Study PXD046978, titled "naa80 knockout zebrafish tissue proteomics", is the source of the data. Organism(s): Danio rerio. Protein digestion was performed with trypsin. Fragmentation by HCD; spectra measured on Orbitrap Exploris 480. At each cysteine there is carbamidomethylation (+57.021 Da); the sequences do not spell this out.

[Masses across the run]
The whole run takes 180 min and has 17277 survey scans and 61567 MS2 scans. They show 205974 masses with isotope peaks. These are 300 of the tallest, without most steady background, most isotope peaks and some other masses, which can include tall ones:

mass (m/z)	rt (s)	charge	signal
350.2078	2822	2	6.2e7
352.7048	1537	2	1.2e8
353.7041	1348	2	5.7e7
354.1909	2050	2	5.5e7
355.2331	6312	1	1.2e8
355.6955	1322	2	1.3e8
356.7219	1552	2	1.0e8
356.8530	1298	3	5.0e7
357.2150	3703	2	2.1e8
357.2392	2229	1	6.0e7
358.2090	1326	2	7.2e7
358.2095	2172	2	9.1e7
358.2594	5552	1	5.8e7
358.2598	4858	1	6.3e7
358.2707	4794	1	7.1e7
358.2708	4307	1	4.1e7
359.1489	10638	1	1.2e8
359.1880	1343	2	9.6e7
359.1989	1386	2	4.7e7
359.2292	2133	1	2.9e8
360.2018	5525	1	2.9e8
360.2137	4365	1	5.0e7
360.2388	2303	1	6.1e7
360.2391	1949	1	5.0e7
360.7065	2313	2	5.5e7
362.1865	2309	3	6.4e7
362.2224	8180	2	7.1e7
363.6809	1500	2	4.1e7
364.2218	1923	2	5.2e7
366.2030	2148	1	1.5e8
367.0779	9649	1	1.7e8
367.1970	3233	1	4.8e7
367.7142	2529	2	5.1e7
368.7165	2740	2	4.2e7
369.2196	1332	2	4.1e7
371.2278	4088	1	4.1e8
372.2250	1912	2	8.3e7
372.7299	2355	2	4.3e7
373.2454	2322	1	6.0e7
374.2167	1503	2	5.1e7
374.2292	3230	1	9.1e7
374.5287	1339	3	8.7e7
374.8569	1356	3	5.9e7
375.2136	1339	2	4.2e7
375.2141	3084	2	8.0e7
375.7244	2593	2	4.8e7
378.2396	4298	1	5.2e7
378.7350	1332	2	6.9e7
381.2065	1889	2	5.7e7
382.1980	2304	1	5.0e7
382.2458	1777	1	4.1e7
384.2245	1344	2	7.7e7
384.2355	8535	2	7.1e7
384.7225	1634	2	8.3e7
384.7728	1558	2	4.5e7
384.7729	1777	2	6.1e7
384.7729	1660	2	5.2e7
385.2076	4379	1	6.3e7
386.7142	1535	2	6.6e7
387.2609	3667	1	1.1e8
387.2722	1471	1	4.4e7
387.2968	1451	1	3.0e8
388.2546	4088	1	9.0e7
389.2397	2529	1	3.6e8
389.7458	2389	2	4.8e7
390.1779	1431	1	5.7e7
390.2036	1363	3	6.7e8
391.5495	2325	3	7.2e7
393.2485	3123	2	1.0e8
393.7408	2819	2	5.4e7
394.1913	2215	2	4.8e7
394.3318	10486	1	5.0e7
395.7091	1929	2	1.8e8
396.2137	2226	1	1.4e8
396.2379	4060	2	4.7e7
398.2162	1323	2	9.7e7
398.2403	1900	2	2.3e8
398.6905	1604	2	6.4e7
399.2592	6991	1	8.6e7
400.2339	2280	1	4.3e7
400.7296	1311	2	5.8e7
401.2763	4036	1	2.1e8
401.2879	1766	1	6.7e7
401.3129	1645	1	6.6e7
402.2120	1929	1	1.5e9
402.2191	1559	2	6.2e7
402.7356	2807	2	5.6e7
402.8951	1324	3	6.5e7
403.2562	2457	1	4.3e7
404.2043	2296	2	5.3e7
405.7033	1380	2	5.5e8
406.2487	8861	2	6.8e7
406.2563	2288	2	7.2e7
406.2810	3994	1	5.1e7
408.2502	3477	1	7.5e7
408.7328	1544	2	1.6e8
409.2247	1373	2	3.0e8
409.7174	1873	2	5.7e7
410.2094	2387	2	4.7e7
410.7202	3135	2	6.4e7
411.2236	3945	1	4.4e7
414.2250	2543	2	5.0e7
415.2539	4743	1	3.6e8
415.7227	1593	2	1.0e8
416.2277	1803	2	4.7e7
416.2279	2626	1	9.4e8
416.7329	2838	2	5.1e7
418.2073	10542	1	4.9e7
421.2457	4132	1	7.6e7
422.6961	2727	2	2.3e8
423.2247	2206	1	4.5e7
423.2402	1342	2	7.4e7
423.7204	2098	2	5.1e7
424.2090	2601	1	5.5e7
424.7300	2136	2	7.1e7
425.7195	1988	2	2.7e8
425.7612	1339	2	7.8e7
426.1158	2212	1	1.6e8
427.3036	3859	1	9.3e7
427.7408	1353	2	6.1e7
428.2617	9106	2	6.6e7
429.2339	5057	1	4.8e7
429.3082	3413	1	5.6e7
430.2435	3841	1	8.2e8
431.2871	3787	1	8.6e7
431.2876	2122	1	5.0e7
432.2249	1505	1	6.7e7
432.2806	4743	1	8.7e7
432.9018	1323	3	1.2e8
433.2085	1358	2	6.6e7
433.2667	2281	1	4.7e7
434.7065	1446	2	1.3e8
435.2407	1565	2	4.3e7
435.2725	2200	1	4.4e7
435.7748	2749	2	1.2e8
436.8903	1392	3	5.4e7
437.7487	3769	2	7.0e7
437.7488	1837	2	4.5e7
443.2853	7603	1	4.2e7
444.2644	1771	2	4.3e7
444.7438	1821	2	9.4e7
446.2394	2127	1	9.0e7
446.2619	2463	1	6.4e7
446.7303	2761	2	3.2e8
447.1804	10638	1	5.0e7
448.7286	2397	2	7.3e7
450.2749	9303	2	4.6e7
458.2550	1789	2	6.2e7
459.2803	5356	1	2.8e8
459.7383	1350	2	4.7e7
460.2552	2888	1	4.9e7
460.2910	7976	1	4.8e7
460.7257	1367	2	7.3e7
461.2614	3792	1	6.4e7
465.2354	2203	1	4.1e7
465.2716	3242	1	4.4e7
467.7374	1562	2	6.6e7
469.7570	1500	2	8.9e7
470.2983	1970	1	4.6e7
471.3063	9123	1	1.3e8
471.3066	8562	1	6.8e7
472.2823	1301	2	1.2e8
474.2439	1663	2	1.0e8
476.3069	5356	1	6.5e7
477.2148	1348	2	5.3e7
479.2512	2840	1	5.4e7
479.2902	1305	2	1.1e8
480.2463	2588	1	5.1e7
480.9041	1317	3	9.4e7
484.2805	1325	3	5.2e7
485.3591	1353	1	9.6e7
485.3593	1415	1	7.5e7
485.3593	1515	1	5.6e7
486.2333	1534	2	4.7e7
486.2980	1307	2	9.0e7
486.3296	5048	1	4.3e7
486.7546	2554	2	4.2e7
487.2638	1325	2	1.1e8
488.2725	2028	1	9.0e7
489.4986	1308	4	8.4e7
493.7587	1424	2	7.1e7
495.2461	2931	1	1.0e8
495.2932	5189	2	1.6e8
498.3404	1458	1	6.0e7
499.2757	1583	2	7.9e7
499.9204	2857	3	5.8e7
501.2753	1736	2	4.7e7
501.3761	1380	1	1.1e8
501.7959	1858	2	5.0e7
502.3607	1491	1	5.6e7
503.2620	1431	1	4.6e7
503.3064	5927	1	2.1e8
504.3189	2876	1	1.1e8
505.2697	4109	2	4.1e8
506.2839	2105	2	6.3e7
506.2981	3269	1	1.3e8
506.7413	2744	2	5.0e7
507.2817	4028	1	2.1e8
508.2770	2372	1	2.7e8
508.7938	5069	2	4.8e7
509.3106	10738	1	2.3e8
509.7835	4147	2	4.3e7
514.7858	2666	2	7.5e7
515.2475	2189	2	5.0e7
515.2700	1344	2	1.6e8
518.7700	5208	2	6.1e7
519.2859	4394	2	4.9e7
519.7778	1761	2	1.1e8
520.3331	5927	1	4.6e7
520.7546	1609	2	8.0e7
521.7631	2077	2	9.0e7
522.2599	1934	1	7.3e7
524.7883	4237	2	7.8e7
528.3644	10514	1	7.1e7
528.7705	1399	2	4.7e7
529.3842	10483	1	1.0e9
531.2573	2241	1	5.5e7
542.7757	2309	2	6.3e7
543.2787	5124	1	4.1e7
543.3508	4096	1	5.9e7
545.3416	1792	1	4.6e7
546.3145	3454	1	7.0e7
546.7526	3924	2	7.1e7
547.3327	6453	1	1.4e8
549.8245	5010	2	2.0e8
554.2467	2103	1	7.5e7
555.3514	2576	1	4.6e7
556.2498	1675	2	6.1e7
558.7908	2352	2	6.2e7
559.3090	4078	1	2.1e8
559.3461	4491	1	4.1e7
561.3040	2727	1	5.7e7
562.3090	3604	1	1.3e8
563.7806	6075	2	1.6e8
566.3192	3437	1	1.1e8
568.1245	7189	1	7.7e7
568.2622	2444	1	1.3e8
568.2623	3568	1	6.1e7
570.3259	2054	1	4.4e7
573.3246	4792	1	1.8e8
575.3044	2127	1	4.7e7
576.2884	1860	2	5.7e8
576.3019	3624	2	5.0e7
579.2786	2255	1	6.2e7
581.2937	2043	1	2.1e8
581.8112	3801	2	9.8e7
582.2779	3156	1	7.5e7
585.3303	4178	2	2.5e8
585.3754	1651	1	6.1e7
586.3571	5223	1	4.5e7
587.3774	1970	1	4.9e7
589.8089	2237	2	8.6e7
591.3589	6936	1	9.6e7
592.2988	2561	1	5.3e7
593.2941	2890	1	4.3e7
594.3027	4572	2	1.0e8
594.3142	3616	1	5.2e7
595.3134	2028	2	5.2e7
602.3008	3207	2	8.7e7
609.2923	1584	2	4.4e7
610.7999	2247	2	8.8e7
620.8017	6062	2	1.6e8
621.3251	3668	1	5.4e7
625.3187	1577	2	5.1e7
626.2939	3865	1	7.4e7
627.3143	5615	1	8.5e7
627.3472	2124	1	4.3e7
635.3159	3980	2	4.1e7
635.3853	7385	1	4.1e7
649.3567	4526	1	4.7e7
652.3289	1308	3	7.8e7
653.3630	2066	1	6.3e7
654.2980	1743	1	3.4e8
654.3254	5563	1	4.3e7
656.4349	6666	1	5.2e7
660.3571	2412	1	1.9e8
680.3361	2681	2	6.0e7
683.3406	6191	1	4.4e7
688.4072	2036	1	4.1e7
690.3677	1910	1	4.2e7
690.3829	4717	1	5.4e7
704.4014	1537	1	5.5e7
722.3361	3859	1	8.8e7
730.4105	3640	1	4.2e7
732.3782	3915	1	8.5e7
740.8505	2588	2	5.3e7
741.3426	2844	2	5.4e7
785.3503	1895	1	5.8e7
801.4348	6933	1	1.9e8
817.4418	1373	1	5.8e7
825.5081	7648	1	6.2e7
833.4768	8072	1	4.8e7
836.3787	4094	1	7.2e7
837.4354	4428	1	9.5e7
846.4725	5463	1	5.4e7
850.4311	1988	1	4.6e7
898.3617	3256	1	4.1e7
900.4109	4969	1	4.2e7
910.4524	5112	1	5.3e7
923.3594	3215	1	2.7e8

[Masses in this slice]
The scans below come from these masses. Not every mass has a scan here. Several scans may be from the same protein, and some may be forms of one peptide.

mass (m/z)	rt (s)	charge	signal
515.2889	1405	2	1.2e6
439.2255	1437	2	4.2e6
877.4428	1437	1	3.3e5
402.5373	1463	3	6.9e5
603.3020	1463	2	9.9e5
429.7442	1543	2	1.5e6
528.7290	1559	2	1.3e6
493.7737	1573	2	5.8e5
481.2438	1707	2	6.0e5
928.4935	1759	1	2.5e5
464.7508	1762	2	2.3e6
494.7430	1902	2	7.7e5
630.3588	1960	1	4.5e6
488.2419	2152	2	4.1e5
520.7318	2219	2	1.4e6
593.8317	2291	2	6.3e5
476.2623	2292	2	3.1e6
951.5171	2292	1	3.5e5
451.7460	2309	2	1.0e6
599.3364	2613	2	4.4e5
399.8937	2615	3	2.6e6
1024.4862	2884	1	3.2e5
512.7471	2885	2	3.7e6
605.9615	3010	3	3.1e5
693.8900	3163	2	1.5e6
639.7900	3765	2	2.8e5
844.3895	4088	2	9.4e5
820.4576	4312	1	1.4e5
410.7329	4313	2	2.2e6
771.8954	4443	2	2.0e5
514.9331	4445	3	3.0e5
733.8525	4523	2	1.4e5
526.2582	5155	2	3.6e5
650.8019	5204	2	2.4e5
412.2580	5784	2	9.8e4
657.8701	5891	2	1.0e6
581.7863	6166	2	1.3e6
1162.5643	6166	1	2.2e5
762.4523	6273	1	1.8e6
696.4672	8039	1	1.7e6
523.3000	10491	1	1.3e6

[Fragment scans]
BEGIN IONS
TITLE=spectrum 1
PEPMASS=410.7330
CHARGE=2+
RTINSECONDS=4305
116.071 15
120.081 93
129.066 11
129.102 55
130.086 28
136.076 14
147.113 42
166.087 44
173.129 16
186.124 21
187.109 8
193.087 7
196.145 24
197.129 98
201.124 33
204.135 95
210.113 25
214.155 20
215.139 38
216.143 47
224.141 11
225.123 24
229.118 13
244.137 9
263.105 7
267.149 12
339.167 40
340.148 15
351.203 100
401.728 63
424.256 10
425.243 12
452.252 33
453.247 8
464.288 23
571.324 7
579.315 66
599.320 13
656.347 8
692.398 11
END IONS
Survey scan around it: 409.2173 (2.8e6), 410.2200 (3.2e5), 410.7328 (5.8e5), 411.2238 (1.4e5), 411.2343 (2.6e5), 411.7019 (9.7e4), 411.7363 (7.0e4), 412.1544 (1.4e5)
Call: QLDIFGK
ID confidence: 99%
Source protein: Organic solute transporter subunit alpha (slc51a, Q66I08)
Explained peaks:
imm. F	120.08
y1-H2O	129.10
y1-NH3	130.09
y1	147.11
y2-H2O	186.12
y2-NH3	187.11
int. LD-CO	201.12
y2	204.14
a2	214.16
b2-H2O	224.14
b2-NH3	225.12
int. LD	229.12
b3-H2O	339.17
b3-NH3	340.15
y3	351.20
parent-H2O++	401.73
b4-H2O	452.25
y4	464.29
y5	579.32
b5-H2O	599.32
b6-H2O	656.35
y6	692.40

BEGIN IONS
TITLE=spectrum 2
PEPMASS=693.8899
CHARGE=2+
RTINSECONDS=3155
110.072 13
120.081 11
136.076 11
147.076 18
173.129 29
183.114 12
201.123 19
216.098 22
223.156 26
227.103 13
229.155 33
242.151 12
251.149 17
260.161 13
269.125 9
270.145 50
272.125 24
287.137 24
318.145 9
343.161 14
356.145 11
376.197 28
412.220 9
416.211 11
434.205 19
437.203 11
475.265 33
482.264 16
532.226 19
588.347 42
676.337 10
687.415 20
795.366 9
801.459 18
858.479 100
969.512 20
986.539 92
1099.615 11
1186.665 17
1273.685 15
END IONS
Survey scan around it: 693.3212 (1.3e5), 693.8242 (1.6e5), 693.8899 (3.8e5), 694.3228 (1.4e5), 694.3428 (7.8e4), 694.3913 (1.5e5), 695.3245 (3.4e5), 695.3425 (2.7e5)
Call: ISSIQGNVIVSNR
ID confidence: 99%
Source protein: Claudin (cldn15la, B8JLG4)
Explained peaks:
a2	173.13
b2-H2O	183.11
b2	201.12
int. IQ	242.15
a3	260.16
b3-H2O	270.15
y3	376.20
int. SSIQ	416.21
y4	475.27
y5	588.35
y6	687.42
y7	801.46
y8	858.48
y9-NH3	969.51
y9	986.54
y10	1099.62
y11	1186.67
y12	1273.69

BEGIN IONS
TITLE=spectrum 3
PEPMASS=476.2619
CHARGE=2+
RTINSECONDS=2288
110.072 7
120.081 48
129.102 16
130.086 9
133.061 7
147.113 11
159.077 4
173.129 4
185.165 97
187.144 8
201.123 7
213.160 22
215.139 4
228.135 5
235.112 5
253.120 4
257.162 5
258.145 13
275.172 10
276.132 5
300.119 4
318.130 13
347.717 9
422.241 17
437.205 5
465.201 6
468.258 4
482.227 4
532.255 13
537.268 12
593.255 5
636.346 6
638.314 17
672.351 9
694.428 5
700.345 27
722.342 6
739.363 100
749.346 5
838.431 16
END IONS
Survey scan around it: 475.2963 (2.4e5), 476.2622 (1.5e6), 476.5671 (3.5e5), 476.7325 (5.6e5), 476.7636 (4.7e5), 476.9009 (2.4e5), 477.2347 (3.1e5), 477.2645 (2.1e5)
Call: LVTTDFQK
ID confidence: 99%
Source protein: Proteasome subunit beta (psmb3, Q7ZUJ8)
Explained peaks:
imm. F	120.08
y1-H2O	129.10
y1-NH3	130.09
y1	147.11
int. VT-CO	173.13
a2	185.17
int. VT	201.12
b2	213.16
y2-H2O	257.16
y2-NH3	258.15
y2	275.17
int. FQ	276.13
int. TTD-H2O	300.12
int. TTD	318.13
y3	422.24
int. TTDF	465.20
y4	537.27
y5	638.31
y6-NH3	722.34
y6	739.36
y7	838.43

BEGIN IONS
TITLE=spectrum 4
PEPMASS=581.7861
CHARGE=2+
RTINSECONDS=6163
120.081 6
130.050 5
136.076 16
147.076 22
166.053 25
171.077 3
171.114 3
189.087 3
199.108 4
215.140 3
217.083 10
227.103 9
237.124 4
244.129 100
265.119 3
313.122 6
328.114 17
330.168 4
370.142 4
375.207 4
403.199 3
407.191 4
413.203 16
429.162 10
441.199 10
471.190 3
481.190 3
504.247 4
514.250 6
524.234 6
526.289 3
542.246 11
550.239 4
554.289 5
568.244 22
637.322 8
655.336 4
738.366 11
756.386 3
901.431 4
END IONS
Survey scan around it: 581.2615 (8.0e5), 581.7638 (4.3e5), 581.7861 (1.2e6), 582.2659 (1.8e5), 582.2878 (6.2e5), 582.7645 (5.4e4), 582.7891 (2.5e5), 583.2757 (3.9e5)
Call: TPDDILTYPQ
ID confidence: 99%
Source protein: Mitochondrial carnitine/acylcarnitine carrier protein (slc25a20, Q6P5K6)
Explained peaks:
y1-NH3	130.05
imm. Y	136.08
y1	147.08
a2	171.11
b2	199.11
int. LT	215.14
y2-NH3	227.10
int. TY-CO	237.12
y2	244.13
int. TY	265.12
int. PDD	328.11
y3	407.19
b4	429.16
int. PDDI	441.20
a5	514.25
b5-H2O	524.23
b5	542.25
b6-H2O	637.32
b6	655.34
b7-H2O	738.37
b8-H2O	901.43

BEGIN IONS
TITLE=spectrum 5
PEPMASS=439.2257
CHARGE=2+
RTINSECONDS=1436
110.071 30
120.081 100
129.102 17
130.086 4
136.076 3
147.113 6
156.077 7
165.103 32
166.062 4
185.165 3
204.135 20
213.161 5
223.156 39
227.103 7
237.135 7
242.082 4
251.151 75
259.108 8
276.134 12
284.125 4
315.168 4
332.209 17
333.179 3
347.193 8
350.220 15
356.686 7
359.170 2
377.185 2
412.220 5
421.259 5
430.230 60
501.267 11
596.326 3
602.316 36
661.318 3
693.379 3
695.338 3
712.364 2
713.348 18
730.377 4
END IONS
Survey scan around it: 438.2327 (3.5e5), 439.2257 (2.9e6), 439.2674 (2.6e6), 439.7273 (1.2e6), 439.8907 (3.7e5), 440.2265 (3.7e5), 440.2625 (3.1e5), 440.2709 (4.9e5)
Call: FQTAPEGK
ID confidence: 99%
Source protein: Mitochondrial carnitine/acylcarnitine carrier protein (slc25a20, Q6P5K6)
Explained peaks:
imm. F	120.08
y1-H2O	129.10
y1-NH3	130.09
y1	147.11
y2	204.14
int. PE	227.10
b2-NH3	259.11
b2	276.13
int. PEG	284.13
y3-H2O	315.17
y3	333.18
y7-H2O++	356.69
b3-H2O	359.17
b3	377.19
y4-H2O	412.22
y4	430.23
y5	501.27
y6	602.32
y7-H2O	712.36
y7-NH3	713.35
y7	730.38

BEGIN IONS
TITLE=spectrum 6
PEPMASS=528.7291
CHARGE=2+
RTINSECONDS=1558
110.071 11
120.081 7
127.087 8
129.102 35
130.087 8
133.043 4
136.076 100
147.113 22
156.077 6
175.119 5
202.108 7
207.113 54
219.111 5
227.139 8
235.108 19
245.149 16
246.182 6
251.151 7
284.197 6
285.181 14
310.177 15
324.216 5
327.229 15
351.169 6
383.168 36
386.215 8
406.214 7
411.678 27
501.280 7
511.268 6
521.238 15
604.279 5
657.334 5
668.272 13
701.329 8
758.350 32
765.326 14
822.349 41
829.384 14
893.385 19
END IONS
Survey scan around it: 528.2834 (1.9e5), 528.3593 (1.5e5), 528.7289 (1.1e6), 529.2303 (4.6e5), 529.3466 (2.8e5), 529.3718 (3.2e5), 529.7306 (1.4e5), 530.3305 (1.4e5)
Call: YAGPM[Oxidation]DCVK
ID confidence: 99%
Source protein: Mitochondrial carnitine/acylcarnitine carrier protein (slc25a20, Q6P5K6)
Explained peaks:
y1-H2O	129.10
y1-NH3	130.09
imm. C(cam)	133.04
imm. Y	136.08
y1	147.11
a2	207.11
b2	235.11
y2	246.18
y6-CH4SO++	351.17
y6++	383.17
y3	406.21
y7++	411.68
y4	521.24
y5-CH4SO	604.28
y5	668.27
y6-CH4SO	701.33
y7-CH4SO	758.35
y6	765.33
y7	822.35
y8-CH4SO	829.38
y8	893.39

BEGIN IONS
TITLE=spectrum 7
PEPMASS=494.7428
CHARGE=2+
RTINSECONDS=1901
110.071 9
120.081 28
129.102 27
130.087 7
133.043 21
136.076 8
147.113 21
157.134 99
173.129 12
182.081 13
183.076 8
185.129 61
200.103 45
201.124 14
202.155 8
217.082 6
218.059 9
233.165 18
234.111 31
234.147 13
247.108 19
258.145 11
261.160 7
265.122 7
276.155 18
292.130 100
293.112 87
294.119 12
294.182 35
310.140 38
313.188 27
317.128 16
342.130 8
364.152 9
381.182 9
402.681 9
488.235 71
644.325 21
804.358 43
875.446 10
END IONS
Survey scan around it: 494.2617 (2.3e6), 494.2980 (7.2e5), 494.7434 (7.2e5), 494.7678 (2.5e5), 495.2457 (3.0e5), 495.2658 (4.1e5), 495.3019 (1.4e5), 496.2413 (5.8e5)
Call: AICGVPDEK
ID confidence: 99%
Source protein: Histidine--tRNA ligase (hars, E9QI36)
Explained peaks:
y1-H2O	129.10
y1-NH3	130.09
imm. C(cam)	133.04
y1	147.11
a2	157.13
b2	185.13
y2-H2O	258.15
y2	276.16
int. CGV	317.13
int. PDE	342.13
y7++	402.68
y4	488.24
y6	644.33
y7	804.36

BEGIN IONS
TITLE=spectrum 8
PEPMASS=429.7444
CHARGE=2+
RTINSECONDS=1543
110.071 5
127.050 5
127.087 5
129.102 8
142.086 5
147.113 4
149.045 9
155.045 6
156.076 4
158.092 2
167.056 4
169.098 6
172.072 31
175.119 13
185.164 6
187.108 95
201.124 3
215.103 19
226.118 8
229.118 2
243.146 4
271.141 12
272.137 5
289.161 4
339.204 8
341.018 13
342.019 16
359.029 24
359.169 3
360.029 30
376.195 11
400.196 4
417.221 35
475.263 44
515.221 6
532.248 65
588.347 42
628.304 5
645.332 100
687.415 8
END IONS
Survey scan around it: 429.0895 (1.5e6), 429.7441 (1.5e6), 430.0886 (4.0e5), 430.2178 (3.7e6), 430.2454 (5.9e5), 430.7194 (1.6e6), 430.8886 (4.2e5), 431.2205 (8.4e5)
Relative to scan 2, this peptide measures about 528.29 Da lighter. Recurring here: scan 2's y3, y4, y5 and y6.
Call: GNVIVSNR
ID confidence: 99%
Source protein: Claudin (cldn15la, B8JLG4)
Explained peaks:
b2-NH3	155.05
y1-NH3	158.09
b2	172.07
y1	175.12
a3	243.15
b3	271.14
y2-NH3	272.14
y2	289.16
y3-NH3	359.17
y3	376.20
y4	475.26
y5	588.35
y6	687.42

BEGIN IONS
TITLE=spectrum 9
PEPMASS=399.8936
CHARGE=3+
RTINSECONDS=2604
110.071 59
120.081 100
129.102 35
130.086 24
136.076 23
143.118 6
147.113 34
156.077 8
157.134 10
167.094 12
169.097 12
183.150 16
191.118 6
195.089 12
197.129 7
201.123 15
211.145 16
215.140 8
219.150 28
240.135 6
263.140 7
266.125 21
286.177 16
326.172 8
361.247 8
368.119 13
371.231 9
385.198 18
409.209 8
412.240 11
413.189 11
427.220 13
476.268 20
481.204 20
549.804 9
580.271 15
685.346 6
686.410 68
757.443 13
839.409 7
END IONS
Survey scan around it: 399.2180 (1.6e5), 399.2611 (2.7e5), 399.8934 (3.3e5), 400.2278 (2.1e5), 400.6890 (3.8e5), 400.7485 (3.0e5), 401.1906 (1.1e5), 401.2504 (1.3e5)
Call: VFAGHPLDTIK
ID confidence: 99%
Source protein: Mitochondrial carnitine/acylcarnitine carrier protein (slc25a20, Q6P5K6)
Explained peaks:
imm. H	110.07
imm. F	120.08
y1-H2O	129.10
y1-NH3	130.09
y1	147.11
int. GH-CO	167.09
int. PL-CO	183.15
int. GH	195.09
int. TI-H2O	197.13
int. PL	211.15
int. TI	215.14
a2	219.15
int. AGH	266.13
y5-H2O++	286.18
int. PLD	326.17
y3	361.25
y7++	412.24
int. PLDT	427.22
y10++	549.80
y6	686.41

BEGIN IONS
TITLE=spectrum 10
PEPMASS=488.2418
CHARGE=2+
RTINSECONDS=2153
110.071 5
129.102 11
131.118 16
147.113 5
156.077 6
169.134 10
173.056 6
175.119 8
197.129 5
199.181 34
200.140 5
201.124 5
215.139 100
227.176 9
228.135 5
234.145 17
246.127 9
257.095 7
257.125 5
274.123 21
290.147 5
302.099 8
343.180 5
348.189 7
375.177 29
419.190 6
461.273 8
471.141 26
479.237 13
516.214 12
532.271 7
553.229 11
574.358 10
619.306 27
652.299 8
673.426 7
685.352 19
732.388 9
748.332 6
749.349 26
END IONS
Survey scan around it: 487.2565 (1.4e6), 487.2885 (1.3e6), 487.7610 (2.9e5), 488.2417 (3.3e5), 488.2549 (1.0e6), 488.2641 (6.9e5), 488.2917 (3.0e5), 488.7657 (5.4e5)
Call: QDISLEDR
ID confidence: 90%
Source protein: Heterogeneous nuclear ribonucleoprotein U-like protein 1 (hnrnpul1l, A0A8M1RF06)
Explained peaks:
y1	175.12
y2	290.15
y3	419.19
parent-H2O++	479.24
y4	532.27
y5	619.31
y6	732.39

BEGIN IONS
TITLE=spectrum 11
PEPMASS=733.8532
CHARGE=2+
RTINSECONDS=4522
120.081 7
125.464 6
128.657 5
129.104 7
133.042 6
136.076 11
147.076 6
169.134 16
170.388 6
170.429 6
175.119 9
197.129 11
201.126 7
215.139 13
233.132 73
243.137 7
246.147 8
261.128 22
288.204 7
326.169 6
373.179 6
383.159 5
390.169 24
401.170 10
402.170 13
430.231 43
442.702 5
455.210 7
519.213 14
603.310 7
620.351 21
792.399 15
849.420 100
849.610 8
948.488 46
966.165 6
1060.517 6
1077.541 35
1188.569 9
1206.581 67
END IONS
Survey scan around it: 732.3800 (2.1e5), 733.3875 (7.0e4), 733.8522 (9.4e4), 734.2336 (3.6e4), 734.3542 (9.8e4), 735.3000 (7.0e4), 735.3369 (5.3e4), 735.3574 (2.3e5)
Call: M[Oxidation]IEEVGGDNAFLR
ID confidence: 99%
Source protein: Organic solute transporter subunit alpha (slc51a, Q66I08)
Explained peaks:
imm. F	120.08
y1	175.12
b2-CH4SO	197.13
a2	233.13
b2	261.13
y2	288.20
b3-CH4SO	326.17
b3	390.17
b4-CH4SO	455.21
b4	519.21
y5	620.35
y7	792.40
y8	849.42
y9	948.49
y10	1077.54
y11-H2O	1188.57
y11	1206.58

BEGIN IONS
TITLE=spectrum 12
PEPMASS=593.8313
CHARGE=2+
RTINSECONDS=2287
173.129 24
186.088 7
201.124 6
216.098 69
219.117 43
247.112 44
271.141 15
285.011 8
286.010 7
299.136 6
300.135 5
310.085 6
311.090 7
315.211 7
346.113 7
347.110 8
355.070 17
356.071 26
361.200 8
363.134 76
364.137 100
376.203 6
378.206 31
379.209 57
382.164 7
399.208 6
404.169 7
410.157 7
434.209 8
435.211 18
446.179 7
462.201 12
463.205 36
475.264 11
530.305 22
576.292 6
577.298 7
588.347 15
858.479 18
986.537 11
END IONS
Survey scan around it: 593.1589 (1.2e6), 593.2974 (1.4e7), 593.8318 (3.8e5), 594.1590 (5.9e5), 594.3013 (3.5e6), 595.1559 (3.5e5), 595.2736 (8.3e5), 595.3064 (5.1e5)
Compared with scan 2, this peptide measures about 200.12 Da lighter. Shared peaks include that scan's y4, y5, y8 and y9.
Call: SIQGNVIVSNR
ID confidence: 65%
Also possible: something unlisted, 35%
Source protein: Claudin (cldn15la, B8JLG4), if the peptide is right
Explained peaks:
a2	173.13
b2	201.12
y4	475.26
y5	588.35
y8	858.48
y9	986.54

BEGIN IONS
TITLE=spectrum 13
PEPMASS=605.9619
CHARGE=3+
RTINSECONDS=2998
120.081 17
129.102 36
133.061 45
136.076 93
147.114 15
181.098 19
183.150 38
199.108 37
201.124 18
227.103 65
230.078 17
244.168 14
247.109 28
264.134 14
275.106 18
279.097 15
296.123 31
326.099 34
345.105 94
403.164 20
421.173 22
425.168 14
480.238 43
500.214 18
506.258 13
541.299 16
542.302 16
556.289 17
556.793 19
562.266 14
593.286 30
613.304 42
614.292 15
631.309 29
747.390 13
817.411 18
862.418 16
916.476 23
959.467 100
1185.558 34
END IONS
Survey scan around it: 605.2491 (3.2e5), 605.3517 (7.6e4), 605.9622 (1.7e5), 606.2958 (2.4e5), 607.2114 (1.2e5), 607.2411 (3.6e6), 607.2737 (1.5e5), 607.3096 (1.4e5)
Call: QYEPIPEPDDVEEKK
ID confidence: 90%
Source protein: Organic solute transporter subunit alpha (slc51a, Q66I08)
Explained peaks:
y1-H2O	129.10
imm. Y	136.08
y1	147.11
int. EP-CO	199.11
int. EP	227.10
a2	264.13
b2-NH3	275.11
b3-H2O	403.16
b3	421.17
y8++	480.24
b4-H2O	500.21
y10++	593.29
b5-H2O	613.30
b5	631.31
y6	747.39
y7	862.42
y8	959.47
y10	1185.56

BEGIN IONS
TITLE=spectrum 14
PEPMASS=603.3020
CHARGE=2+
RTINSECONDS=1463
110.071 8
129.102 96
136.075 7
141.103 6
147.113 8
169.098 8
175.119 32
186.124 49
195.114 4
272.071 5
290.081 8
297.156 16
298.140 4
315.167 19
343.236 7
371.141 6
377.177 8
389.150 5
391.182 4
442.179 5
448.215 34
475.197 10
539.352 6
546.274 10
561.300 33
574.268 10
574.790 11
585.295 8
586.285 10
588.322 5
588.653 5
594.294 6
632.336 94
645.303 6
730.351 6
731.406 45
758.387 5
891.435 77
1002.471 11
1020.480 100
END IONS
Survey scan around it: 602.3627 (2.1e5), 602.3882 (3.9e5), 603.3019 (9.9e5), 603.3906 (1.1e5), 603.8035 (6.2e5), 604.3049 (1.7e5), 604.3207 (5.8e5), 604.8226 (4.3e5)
Call: GKECVAIASDR
ID confidence: 99%
Source protein: Proteasome subunit beta (psmb3, Q7ZUJ8)
Explained peaks:
b2-NH3	169.10
y1	175.12
b2	186.12
int. EC-H2O	272.07
int. EC	290.08
b3-H2O	297.16
b3-NH3	298.14
b3	315.17
int. ECV-H2O	371.14
y3	377.18
int. ECV	389.15
y4	448.22
b4	475.20
a5	546.27
y5	561.30
b5	574.27
y10++	574.79
parent-H2O++	594.29
y6	632.34
b6	645.30
y7	731.41
b7	758.39
y8	891.44
y9-H2O	1002.47
y9	1020.48

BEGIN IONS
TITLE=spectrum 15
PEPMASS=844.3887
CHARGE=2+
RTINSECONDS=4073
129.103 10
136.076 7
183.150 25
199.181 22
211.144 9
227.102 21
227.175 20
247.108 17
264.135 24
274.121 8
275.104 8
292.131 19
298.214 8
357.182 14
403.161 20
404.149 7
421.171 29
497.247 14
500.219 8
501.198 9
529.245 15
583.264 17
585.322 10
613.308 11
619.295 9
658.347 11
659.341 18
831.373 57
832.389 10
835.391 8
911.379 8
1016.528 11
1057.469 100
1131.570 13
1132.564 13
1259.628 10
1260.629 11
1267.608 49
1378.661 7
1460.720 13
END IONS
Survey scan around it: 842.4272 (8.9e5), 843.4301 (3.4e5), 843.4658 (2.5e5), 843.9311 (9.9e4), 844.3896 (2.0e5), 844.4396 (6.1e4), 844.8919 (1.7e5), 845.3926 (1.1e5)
Relative to scan 13, this peptide measures about 128.10 Da lighter. Recurring here: scan 13's b3. Shifted by that mass, divided by the ion's charge: that scan's y6 to 619.30 (y5 here), y8 to 831.37 (y7 here), y10 to 1057.47 (y9 here), y10++ to 529.25 (y9++ here).
Call: QYEPIPEPDDVEEK
ID confidence: 90%
Source protein: Organic solute transporter subunit alpha (slc51a, Q66I08)
Explained peaks:
y1-H2O	129.10
imm. Y	136.08
int. PI-CO	183.15
int. PI	211.14
int. EP	227.10
a2	264.14
b2-H2O	274.12
b2-NH3	275.10
b2	292.13
b3-H2O	403.16
b3-NH3	404.15
b3	421.17
b4-H2O	500.22
b4-NH3	501.20
y9++	529.25
b5-H2O	613.31
y5	619.30
y7	831.37
parent-H2O++	835.39
y9	1057.47
y11	1267.61
y12-H2O	1378.66

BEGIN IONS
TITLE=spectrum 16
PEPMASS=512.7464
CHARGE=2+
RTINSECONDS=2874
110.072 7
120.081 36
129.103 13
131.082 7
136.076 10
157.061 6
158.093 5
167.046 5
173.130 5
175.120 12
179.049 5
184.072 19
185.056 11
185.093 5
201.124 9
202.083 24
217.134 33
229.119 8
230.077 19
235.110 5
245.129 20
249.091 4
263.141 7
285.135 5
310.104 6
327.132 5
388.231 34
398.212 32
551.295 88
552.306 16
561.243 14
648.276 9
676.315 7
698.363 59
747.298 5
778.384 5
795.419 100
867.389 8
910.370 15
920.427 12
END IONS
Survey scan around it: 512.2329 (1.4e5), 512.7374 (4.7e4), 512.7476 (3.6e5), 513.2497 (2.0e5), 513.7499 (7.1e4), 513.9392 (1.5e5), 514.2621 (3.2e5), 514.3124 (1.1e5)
Call: NDPFYGGVR
ID confidence: 99%
Source protein: Claudin (cldn15la, B8JLG4)
Explained peaks:
imm. F	120.08
imm. Y	136.08
y1-NH3	158.09
y1	175.12
a2	202.08
int. PF-CO	217.13
b2	230.08
int. PF	245.13
b3-NH3	310.10
b3	327.13
y4	388.23
y7++	398.21
y5	551.30
y6	698.36
y7-NH3	778.38
y7	795.42

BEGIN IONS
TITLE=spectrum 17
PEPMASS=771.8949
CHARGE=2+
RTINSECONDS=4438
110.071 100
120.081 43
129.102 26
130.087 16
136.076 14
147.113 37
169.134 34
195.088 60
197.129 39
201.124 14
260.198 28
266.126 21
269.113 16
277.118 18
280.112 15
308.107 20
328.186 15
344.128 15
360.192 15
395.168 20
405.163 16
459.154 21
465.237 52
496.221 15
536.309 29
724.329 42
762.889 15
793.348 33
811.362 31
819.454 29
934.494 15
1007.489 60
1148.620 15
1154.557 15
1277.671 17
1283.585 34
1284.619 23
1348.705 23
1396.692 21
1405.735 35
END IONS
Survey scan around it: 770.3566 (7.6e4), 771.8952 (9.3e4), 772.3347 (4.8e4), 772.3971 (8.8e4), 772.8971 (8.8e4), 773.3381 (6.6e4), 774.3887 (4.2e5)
Call: HGAETIDSPVFELK
ID confidence: 99%
Source protein: Histidine--tRNA ligase (hars, E9QI36)
Explained peaks:
imm. H	110.07
imm. F	120.08
y1-H2O	129.10
y1-NH3	130.09
y1	147.11
int. PV-CO	169.13
b2	195.09
int. PV	197.13
y2	260.20
b3	266.13
int. FE	277.12
b4	395.17
b5	496.22
y4	536.31
b7	724.33
parent-H2O++	762.89
b8-H2O	793.35
b8	811.36
y7	819.45
y8	934.49
b10	1007.49
y10	1148.62
b11	1154.56
y11	1277.67
b12	1283.59
y12	1348.71
b13	1396.69
y13	1405.74

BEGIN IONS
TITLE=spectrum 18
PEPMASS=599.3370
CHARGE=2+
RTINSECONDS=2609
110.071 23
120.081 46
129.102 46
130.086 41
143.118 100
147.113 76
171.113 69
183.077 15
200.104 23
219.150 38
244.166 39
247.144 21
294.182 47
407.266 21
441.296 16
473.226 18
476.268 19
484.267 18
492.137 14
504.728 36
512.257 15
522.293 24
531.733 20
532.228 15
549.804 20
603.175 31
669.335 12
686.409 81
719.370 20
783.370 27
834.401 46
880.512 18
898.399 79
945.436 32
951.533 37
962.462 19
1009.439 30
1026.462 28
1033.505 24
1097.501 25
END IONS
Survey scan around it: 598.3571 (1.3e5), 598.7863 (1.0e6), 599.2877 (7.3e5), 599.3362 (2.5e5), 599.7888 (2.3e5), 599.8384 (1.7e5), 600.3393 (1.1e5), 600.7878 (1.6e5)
The same neutral mass as scan 9, at another charge and at about the same time. Shared peaks include that scan's y1, y6 and y10++.
Call: VFAGHPLDTIK
ID confidence: 99%
Source protein: Mitochondrial carnitine/acylcarnitine carrier protein (slc25a20, Q6P5K6)
Explained peaks:
imm. H	110.07
imm. F	120.08
y1-H2O	129.10
y1-NH3	130.09
y1	147.11
a2	219.15
b2	247.14
y4	476.27
a5	484.27
b5	512.26
y10++	549.80
y6	686.41
y9	951.53

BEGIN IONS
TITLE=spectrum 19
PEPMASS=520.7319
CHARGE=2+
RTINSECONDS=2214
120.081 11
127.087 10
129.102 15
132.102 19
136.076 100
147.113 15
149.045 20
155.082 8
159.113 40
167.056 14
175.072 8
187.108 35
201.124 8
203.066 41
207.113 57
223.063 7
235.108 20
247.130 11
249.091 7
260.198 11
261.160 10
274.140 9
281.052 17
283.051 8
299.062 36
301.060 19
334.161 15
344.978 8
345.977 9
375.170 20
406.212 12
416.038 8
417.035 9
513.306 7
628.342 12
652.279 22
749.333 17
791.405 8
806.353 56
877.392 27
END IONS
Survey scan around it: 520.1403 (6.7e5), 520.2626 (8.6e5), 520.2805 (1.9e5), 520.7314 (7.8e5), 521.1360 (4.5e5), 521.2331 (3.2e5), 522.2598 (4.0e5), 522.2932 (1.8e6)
Compared with scan 6, the neutral mass is about 15.99 Da lighter. The peaks in common include scan 6's b2, y1 and y3. Moved by the same mass, divided by the ion's charge: scan 6's y5 to 652.28, y6 to 749.33, y6++ to 375.17, y7 to 806.35, y8 to 877.39.
Call: YAGPMDCVK
ID confidence: 99%
Source protein: Mitochondrial carnitine/acylcarnitine carrier protein (slc25a20, Q6P5K6)
Explained peaks:
int. GP-CO	127.09
y1-H2O	129.10
imm. Y	136.08
y1	147.11
int. GP	155.08
a2	207.11
b2	235.11
y6++	375.17
y3	406.21
y5	652.28
y6	749.33
y7	806.35
y8	877.39

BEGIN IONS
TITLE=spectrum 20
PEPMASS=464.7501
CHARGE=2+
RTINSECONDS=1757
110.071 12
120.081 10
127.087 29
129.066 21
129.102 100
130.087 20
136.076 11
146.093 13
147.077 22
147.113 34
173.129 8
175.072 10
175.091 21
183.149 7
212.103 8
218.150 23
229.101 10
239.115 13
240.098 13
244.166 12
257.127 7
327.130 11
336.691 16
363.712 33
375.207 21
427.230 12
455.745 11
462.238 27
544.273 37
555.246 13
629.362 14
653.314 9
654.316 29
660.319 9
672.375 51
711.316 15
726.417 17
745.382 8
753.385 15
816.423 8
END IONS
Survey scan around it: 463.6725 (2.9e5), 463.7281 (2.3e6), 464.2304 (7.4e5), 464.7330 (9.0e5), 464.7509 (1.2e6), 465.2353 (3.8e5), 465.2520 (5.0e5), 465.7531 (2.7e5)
Call: QQPISPMK
ID confidence: 98%
Source protein: Mitochondrial carnitine/acylcarnitine carrier protein (slc25a20, Q6P5K6)
Explained peaks:
y1-H2O	129.10
y1-NH3	130.09
y1	147.11
b2-H2O	239.12
b2-NH3	240.10
b2	257.13
y6++	336.69
y3	375.21
parent-H2O++	455.75
y4	462.24
y6	672.38

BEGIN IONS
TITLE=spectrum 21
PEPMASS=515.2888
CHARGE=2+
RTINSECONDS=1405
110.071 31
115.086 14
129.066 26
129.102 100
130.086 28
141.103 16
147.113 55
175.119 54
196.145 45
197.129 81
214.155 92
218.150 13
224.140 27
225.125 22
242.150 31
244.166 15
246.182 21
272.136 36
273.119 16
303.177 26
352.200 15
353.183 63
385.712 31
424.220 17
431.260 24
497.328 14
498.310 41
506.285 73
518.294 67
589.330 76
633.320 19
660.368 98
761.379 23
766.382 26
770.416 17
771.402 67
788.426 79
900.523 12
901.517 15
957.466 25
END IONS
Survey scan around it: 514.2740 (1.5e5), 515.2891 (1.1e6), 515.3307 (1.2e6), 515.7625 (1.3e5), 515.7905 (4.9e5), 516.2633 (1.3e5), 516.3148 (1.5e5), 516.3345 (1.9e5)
Call: QIQAASGQVK
ID confidence: 99%
Source protein: Mitochondrial carnitine/acylcarnitine carrier protein (slc25a20, Q6P5K6)
Explained peaks:
y1-H2O	129.10
y1-NH3	130.09
y1	147.11
a2	214.16
b2-H2O	224.14
b2-NH3	225.13
b2	242.15
y2	246.18
int. SGQ	273.12
b3-H2O	352.20
b3-NH3	353.18
y8-H2O++	385.71
b4-NH3	424.22
y4	431.26
parent-H2O++	506.29
y5	518.29
y6	589.33
y7	660.37
b8-H2O	766.38
y8-H2O	770.42
y8-NH3	771.40
y8	788.43
y9	901.52

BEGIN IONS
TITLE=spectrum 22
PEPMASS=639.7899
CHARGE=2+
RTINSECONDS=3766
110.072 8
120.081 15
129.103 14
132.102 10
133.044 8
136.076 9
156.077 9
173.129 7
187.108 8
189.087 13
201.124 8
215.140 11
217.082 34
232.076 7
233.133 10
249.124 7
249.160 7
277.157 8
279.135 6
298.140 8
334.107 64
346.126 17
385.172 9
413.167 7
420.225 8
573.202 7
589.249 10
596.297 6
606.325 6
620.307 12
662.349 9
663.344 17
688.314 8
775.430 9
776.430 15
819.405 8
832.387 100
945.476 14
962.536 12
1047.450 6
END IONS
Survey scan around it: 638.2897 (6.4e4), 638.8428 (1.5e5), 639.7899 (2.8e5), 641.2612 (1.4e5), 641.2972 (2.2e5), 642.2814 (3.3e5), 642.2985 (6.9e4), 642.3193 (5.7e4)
Call: DAM[Oxidation]IPDAECLK
ID confidence: 75%
Also possible: something unlisted, 25%
Source protein: Histidine--tRNA ligase (hars, E9QI36), if the peptide is right
Explained peaks:
y1-H2O	129.10
imm. C(cam)	133.04
b3	334.11
int. PDAE	413.17
y3	420.23
int. PDAEC	573.20
y5	620.31
y7	832.39
y8	945.48

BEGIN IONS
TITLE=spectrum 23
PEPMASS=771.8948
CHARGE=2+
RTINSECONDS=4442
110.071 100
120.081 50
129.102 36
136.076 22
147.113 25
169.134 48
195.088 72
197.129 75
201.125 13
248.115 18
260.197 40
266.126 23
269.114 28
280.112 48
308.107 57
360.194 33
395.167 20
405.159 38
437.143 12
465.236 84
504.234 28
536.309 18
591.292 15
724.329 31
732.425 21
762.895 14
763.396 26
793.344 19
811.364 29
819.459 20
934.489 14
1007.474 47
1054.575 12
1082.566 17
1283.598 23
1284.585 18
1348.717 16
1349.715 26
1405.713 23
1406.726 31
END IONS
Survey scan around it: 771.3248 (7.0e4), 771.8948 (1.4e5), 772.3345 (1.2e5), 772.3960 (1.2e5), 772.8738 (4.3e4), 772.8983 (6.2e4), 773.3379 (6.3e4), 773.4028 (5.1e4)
Same precursor as scan 17 and at about the same time. Recurring here: that scan's b12, y1, y2, y4, y7, y8, y12 and y13.
Call: HGAETIDSPVFELK
ID confidence: 99%
Source protein: Histidine--tRNA ligase (hars, E9QI36)
Explained peaks:
imm. H	110.07
imm. F	120.08
y1-H2O	129.10
y1	147.11
int. PV-CO	169.13
b2	195.09
int. PV	197.13
b3-H2O	248.12
y2	260.20
b3	266.13
b4	395.17
b10++	504.23
y4	536.31
b6-H2O	591.29
b7	724.33
y6	732.43
parent-H2O++	762.90
parent-H2O++ iso1	763.40
b8-H2O	793.34
b8	811.36
y7	819.46
y8	934.49
b10	1007.47
b12	1283.60
y12	1348.72
y13	1405.71
y13 iso1	1406.73

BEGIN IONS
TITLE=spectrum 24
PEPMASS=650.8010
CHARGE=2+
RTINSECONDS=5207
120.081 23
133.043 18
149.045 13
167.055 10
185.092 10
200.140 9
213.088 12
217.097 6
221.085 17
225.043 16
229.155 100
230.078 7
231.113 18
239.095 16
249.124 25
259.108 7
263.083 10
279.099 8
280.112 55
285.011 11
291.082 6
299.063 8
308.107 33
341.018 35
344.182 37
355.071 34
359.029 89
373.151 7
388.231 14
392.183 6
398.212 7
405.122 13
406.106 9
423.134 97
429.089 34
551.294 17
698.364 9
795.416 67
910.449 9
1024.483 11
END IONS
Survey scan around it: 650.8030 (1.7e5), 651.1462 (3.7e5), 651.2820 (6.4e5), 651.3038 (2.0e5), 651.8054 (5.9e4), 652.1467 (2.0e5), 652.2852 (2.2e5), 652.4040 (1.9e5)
Against scan 16, this peptide measures about 276.11 Da heavier. The peaks in common include that scan's y4, y5, y6, y7 and y7++.
Call: EFNDPFYGGVR
ID confidence: 99%
Source protein: Claudin (cldn15la, B8JLG4)
Explained peaks:
imm. F	120.08
a2	249.12
b2-H2O	259.11
b3-H2O	373.15
y4	388.23
y7++	398.21
y5	551.29
y6	698.36
y7	795.42
y8	910.45
y9	1024.48

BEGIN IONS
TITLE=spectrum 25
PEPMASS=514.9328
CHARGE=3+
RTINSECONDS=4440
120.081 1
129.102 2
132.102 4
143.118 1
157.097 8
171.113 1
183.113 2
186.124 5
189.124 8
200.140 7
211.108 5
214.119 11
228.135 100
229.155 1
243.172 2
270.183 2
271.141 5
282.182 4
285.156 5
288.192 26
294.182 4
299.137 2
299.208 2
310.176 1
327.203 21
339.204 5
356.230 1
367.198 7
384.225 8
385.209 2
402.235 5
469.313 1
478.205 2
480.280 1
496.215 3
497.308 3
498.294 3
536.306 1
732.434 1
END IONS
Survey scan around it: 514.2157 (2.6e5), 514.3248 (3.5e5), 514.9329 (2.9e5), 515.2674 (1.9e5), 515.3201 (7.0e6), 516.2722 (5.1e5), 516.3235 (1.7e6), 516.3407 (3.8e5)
Call: HGAETIDSPVFELK
ID confidence: 60%
Also possible: something unlisted, 40%
Source protein: Histidine--tRNA ligase (hars, E9QI36), if the peptide is right
Explained peaks:
imm. F	120.08
y1-H2O	129.10
y2-NH3	243.17
b5-H2O	478.21
b5	496.22
y4	536.31
y6	732.43

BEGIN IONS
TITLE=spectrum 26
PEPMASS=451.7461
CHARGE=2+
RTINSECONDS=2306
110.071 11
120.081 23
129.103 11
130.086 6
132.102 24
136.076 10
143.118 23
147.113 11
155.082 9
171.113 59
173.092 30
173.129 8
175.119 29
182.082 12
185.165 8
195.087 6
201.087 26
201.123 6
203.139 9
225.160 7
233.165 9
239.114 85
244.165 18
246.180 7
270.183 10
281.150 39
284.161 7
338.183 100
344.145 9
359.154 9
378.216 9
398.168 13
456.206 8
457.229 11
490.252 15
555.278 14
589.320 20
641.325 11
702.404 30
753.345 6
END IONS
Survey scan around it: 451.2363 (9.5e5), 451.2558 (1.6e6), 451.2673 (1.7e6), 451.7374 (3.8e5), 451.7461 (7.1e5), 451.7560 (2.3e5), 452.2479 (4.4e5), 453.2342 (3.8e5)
Call: AELVDEVK
ID confidence: 90%
Source protein: Histidine--tRNA ligase (hars, E9QI36)
Explained peaks:
y1-H2O	129.10
y1-NH3	130.09
y1	147.11
a2	173.09
b2	201.09
y2	246.18
y4	490.25
y5	589.32
y6	702.40

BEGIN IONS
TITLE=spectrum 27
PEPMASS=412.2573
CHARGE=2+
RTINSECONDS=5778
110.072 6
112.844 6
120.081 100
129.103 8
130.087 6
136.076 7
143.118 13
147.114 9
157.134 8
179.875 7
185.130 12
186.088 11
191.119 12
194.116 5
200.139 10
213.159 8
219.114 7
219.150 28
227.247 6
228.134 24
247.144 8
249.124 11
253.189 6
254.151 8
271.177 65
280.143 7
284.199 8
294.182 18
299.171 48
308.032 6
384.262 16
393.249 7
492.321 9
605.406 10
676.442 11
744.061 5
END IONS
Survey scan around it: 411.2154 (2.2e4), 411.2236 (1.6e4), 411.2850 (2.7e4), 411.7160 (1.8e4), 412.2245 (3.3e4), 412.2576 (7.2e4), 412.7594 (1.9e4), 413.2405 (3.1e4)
Call: FAIVVFK
ID confidence: 99%
Source protein: Organic solute transporter subunit alpha (slc51a, Q66I08)
Explained peaks:
imm. F	120.08
y1-H2O	129.10
y1-NH3	130.09
y1	147.11
a2	191.12
b2	219.11
int. AIV	284.20
y2	294.18
y3	393.25
y4	492.32
y5	605.41
y6	676.44

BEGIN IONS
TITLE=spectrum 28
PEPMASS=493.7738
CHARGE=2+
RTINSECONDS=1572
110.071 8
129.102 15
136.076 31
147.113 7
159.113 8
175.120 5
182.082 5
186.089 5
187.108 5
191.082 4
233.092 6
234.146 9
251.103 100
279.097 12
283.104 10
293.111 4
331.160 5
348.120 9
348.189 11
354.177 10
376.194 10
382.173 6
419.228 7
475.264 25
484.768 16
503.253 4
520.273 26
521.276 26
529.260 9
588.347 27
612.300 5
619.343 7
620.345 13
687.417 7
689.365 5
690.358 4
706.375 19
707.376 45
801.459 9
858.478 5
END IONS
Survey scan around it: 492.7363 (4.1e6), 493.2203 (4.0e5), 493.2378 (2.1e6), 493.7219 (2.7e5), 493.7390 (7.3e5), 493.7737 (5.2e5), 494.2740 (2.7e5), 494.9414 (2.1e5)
Relative to scan 8, the neutral mass is about 128.06 Da heavier. Shared peaks include that scan's y1, y3, y4, y5 and y6.
Call: QGNVIVSNR
ID confidence: 99%
Source protein: Claudin (cldn15la, B8JLG4)
Explained peaks:
y1	175.12
b2	186.09
b3-NH3	283.10
y3	376.19
b4-NH3	382.17
y4	475.26
parent-H2O++	484.77
y5	588.35
y6	687.42
y7	801.46
y8	858.48

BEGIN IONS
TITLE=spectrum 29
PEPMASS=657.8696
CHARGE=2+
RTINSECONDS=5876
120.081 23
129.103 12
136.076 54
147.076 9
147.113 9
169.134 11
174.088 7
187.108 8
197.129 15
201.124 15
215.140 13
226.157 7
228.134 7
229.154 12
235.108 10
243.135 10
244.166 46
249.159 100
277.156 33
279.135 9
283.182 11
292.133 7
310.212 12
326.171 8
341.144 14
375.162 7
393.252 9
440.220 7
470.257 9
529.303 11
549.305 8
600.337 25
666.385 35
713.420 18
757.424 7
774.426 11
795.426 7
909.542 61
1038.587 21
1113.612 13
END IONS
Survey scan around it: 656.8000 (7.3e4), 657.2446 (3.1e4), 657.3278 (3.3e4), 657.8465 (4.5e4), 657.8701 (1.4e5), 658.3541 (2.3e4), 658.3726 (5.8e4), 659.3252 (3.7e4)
Call: YIEPVIAGLDPK
ID confidence: 99%
Source protein: Proteasome subunit beta (psmb3, Q7ZUJ8)
Explained peaks:
y1-H2O	129.10
imm. Y	136.08
y1	147.11
int. PV-CO	169.13
int. PV	197.13
int. IE-CO	215.14
y2-H2O	226.16
int. IE	243.14
y2	244.17
a2	249.16
b2	277.16
int. PVI	310.21
int. EPV	326.17
y5	529.30
y6	600.34
y7	713.42
y9	909.54
y10	1038.59

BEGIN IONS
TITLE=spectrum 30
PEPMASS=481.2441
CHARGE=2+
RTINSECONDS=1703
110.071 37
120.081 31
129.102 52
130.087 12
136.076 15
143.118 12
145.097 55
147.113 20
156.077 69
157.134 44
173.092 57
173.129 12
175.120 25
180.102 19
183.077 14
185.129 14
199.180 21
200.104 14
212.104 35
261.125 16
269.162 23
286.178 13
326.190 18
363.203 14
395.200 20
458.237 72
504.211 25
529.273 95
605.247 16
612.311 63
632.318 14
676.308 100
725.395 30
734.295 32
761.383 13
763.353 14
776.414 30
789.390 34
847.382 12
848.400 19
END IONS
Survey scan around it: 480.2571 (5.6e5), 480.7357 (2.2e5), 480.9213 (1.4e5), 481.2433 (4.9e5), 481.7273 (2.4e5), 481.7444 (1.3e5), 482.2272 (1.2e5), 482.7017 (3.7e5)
Call: TAIM[Oxidation]APGER
ID confidence: 99%
Source protein: Mitochondrial carnitine/acylcarnitine carrier protein (slc25a20, Q6P5K6)
Explained peaks:
a2	145.10
b2	173.09
y1	175.12
b3	286.18
y7-CH4SO++	363.20
y7++	395.20
y4	458.24
y5	529.27
y6-CH4SO	612.31
y6	676.31
y7-CH4SO	725.40
y7	789.39

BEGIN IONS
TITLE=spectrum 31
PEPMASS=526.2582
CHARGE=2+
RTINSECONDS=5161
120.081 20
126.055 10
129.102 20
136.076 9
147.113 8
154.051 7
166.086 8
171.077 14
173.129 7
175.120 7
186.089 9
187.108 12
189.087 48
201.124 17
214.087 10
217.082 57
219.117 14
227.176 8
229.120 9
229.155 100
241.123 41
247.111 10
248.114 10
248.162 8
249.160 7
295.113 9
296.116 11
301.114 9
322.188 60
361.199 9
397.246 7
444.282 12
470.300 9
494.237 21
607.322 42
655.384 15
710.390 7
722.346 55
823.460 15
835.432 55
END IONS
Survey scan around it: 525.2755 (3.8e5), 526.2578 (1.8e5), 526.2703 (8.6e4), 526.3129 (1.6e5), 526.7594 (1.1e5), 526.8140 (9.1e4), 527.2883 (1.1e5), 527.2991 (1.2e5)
Call: SELDLGDFR
ID confidence: 99%
Source protein: Histidine--tRNA ligase (hars, E9QI36)
Explained peaks:
imm. F	120.08
y1	175.12
a2	189.09
int. LD-CO	201.12
b2	217.08
int. LD	229.12
y2	322.19
y4	494.24
y5	607.32
y6	722.35
y7	835.43

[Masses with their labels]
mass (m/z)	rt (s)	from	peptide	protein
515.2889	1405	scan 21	QIQAASGQVK	slc25a20
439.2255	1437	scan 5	FQTAPEGK	slc25a20
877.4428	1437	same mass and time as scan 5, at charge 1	FQTAPEGK	slc25a20
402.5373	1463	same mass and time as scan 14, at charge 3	GKECVAIASDR	psmb3
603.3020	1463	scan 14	GKECVAIASDR	psmb3
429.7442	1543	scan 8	GNVIVSNR	cldn15la
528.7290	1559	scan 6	YAGPM[Oxidation]DCVK	slc25a20
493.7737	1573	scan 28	QGNVIVSNR	cldn15la
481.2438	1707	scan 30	TAIM[Oxidation]APGER	slc25a20
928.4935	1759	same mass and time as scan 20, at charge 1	QQPISPMK	slc25a20
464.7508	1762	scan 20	QQPISPMK	slc25a20
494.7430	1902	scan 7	AICGVPDEK	hars
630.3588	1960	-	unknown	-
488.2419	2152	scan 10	QDISLEDR	hnrnpul1l
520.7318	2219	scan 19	YAGPMDCVK	slc25a20
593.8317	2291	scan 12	SIQGNVIVSNR (uncertain)	cldn15la, if the peptide is right
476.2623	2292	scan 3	LVTTDFQK	psmb3
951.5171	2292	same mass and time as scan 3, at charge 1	LVTTDFQK	psmb3
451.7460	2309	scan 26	AELVDEVK	hars
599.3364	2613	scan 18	VFAGHPLDTIK	slc25a20
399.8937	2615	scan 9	VFAGHPLDTIK	slc25a20
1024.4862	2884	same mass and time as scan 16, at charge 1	NDPFYGGVR	cldn15la
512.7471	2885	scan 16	NDPFYGGVR	cldn15la
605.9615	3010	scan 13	QYEPIPEPDDVEEKK	slc51a
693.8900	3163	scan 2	ISSIQGNVIVSNR	cldn15la
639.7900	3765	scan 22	DAM[Oxidation]IPDAECLK (uncertain)	hars, if the peptide is right
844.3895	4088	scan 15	QYEPIPEPDDVEEK	slc51a
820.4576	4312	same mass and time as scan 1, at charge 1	QLDIFGK	slc51a
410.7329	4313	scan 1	QLDIFGK	slc51a
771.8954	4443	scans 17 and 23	HGAETIDSPVFELK	hars
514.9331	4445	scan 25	HGAETIDSPVFELK (uncertain)	hars, if the peptide is right
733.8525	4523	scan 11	M[Oxidation]IEEVGGDNAFLR	slc51a
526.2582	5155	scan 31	SELDLGDFR	hars
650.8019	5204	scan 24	EFNDPFYGGVR	cldn15la
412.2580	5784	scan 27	FAIVVFK	slc51a
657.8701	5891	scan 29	YIEPVIAGLDPK	psmb3
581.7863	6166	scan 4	TPDDILTYPQ	slc25a20
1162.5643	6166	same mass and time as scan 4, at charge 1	TPDDILTYPQ	slc25a20
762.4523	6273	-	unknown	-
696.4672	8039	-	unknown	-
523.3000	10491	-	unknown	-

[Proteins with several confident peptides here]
- Scans 1, 11, 13, 15 and 27: 5 peptides of Organic solute transporter subunit alpha (slc51a, Q66I08). These scans cover residues 26-32, 103-109, 114-126 and 300-314 of its 326 residues.
- Scans 2, 8, 16, 24 and 28: 5 peptides of Claudin (cldn15la, B8JLG4). These scans cover residues 31-43 and 145-155 of its 219 residues. Scan 12 may belong here too.
- Scans 3, 14 and 29: 3 peptides of Proteasome subunit beta (psmb3, Q7ZUJ8). These scans cover residues 16-26, 34-41 and 104-115 of its 205 residues.
- Scans 4, 5, 6, 9, 18, 19, 20, 21 and 30: 7 peptides of Mitochondrial carnitine/acylcarnitine carrier protein (slc25a20, Q6P5K6). These scans cover residues 4-11, 24-34, 102-111, 124-132, 138-156 and 236-243 of its 300 residues.
- Scans 7, 17, 23, 26 and 31: 4 peptides of Histidine--tRNA ligase (hars, E9QI36). These scans cover residues 87-100, 200-208, 222-230 and 502-509 of its 513 residues. Scans 22 and 25 may belong here too.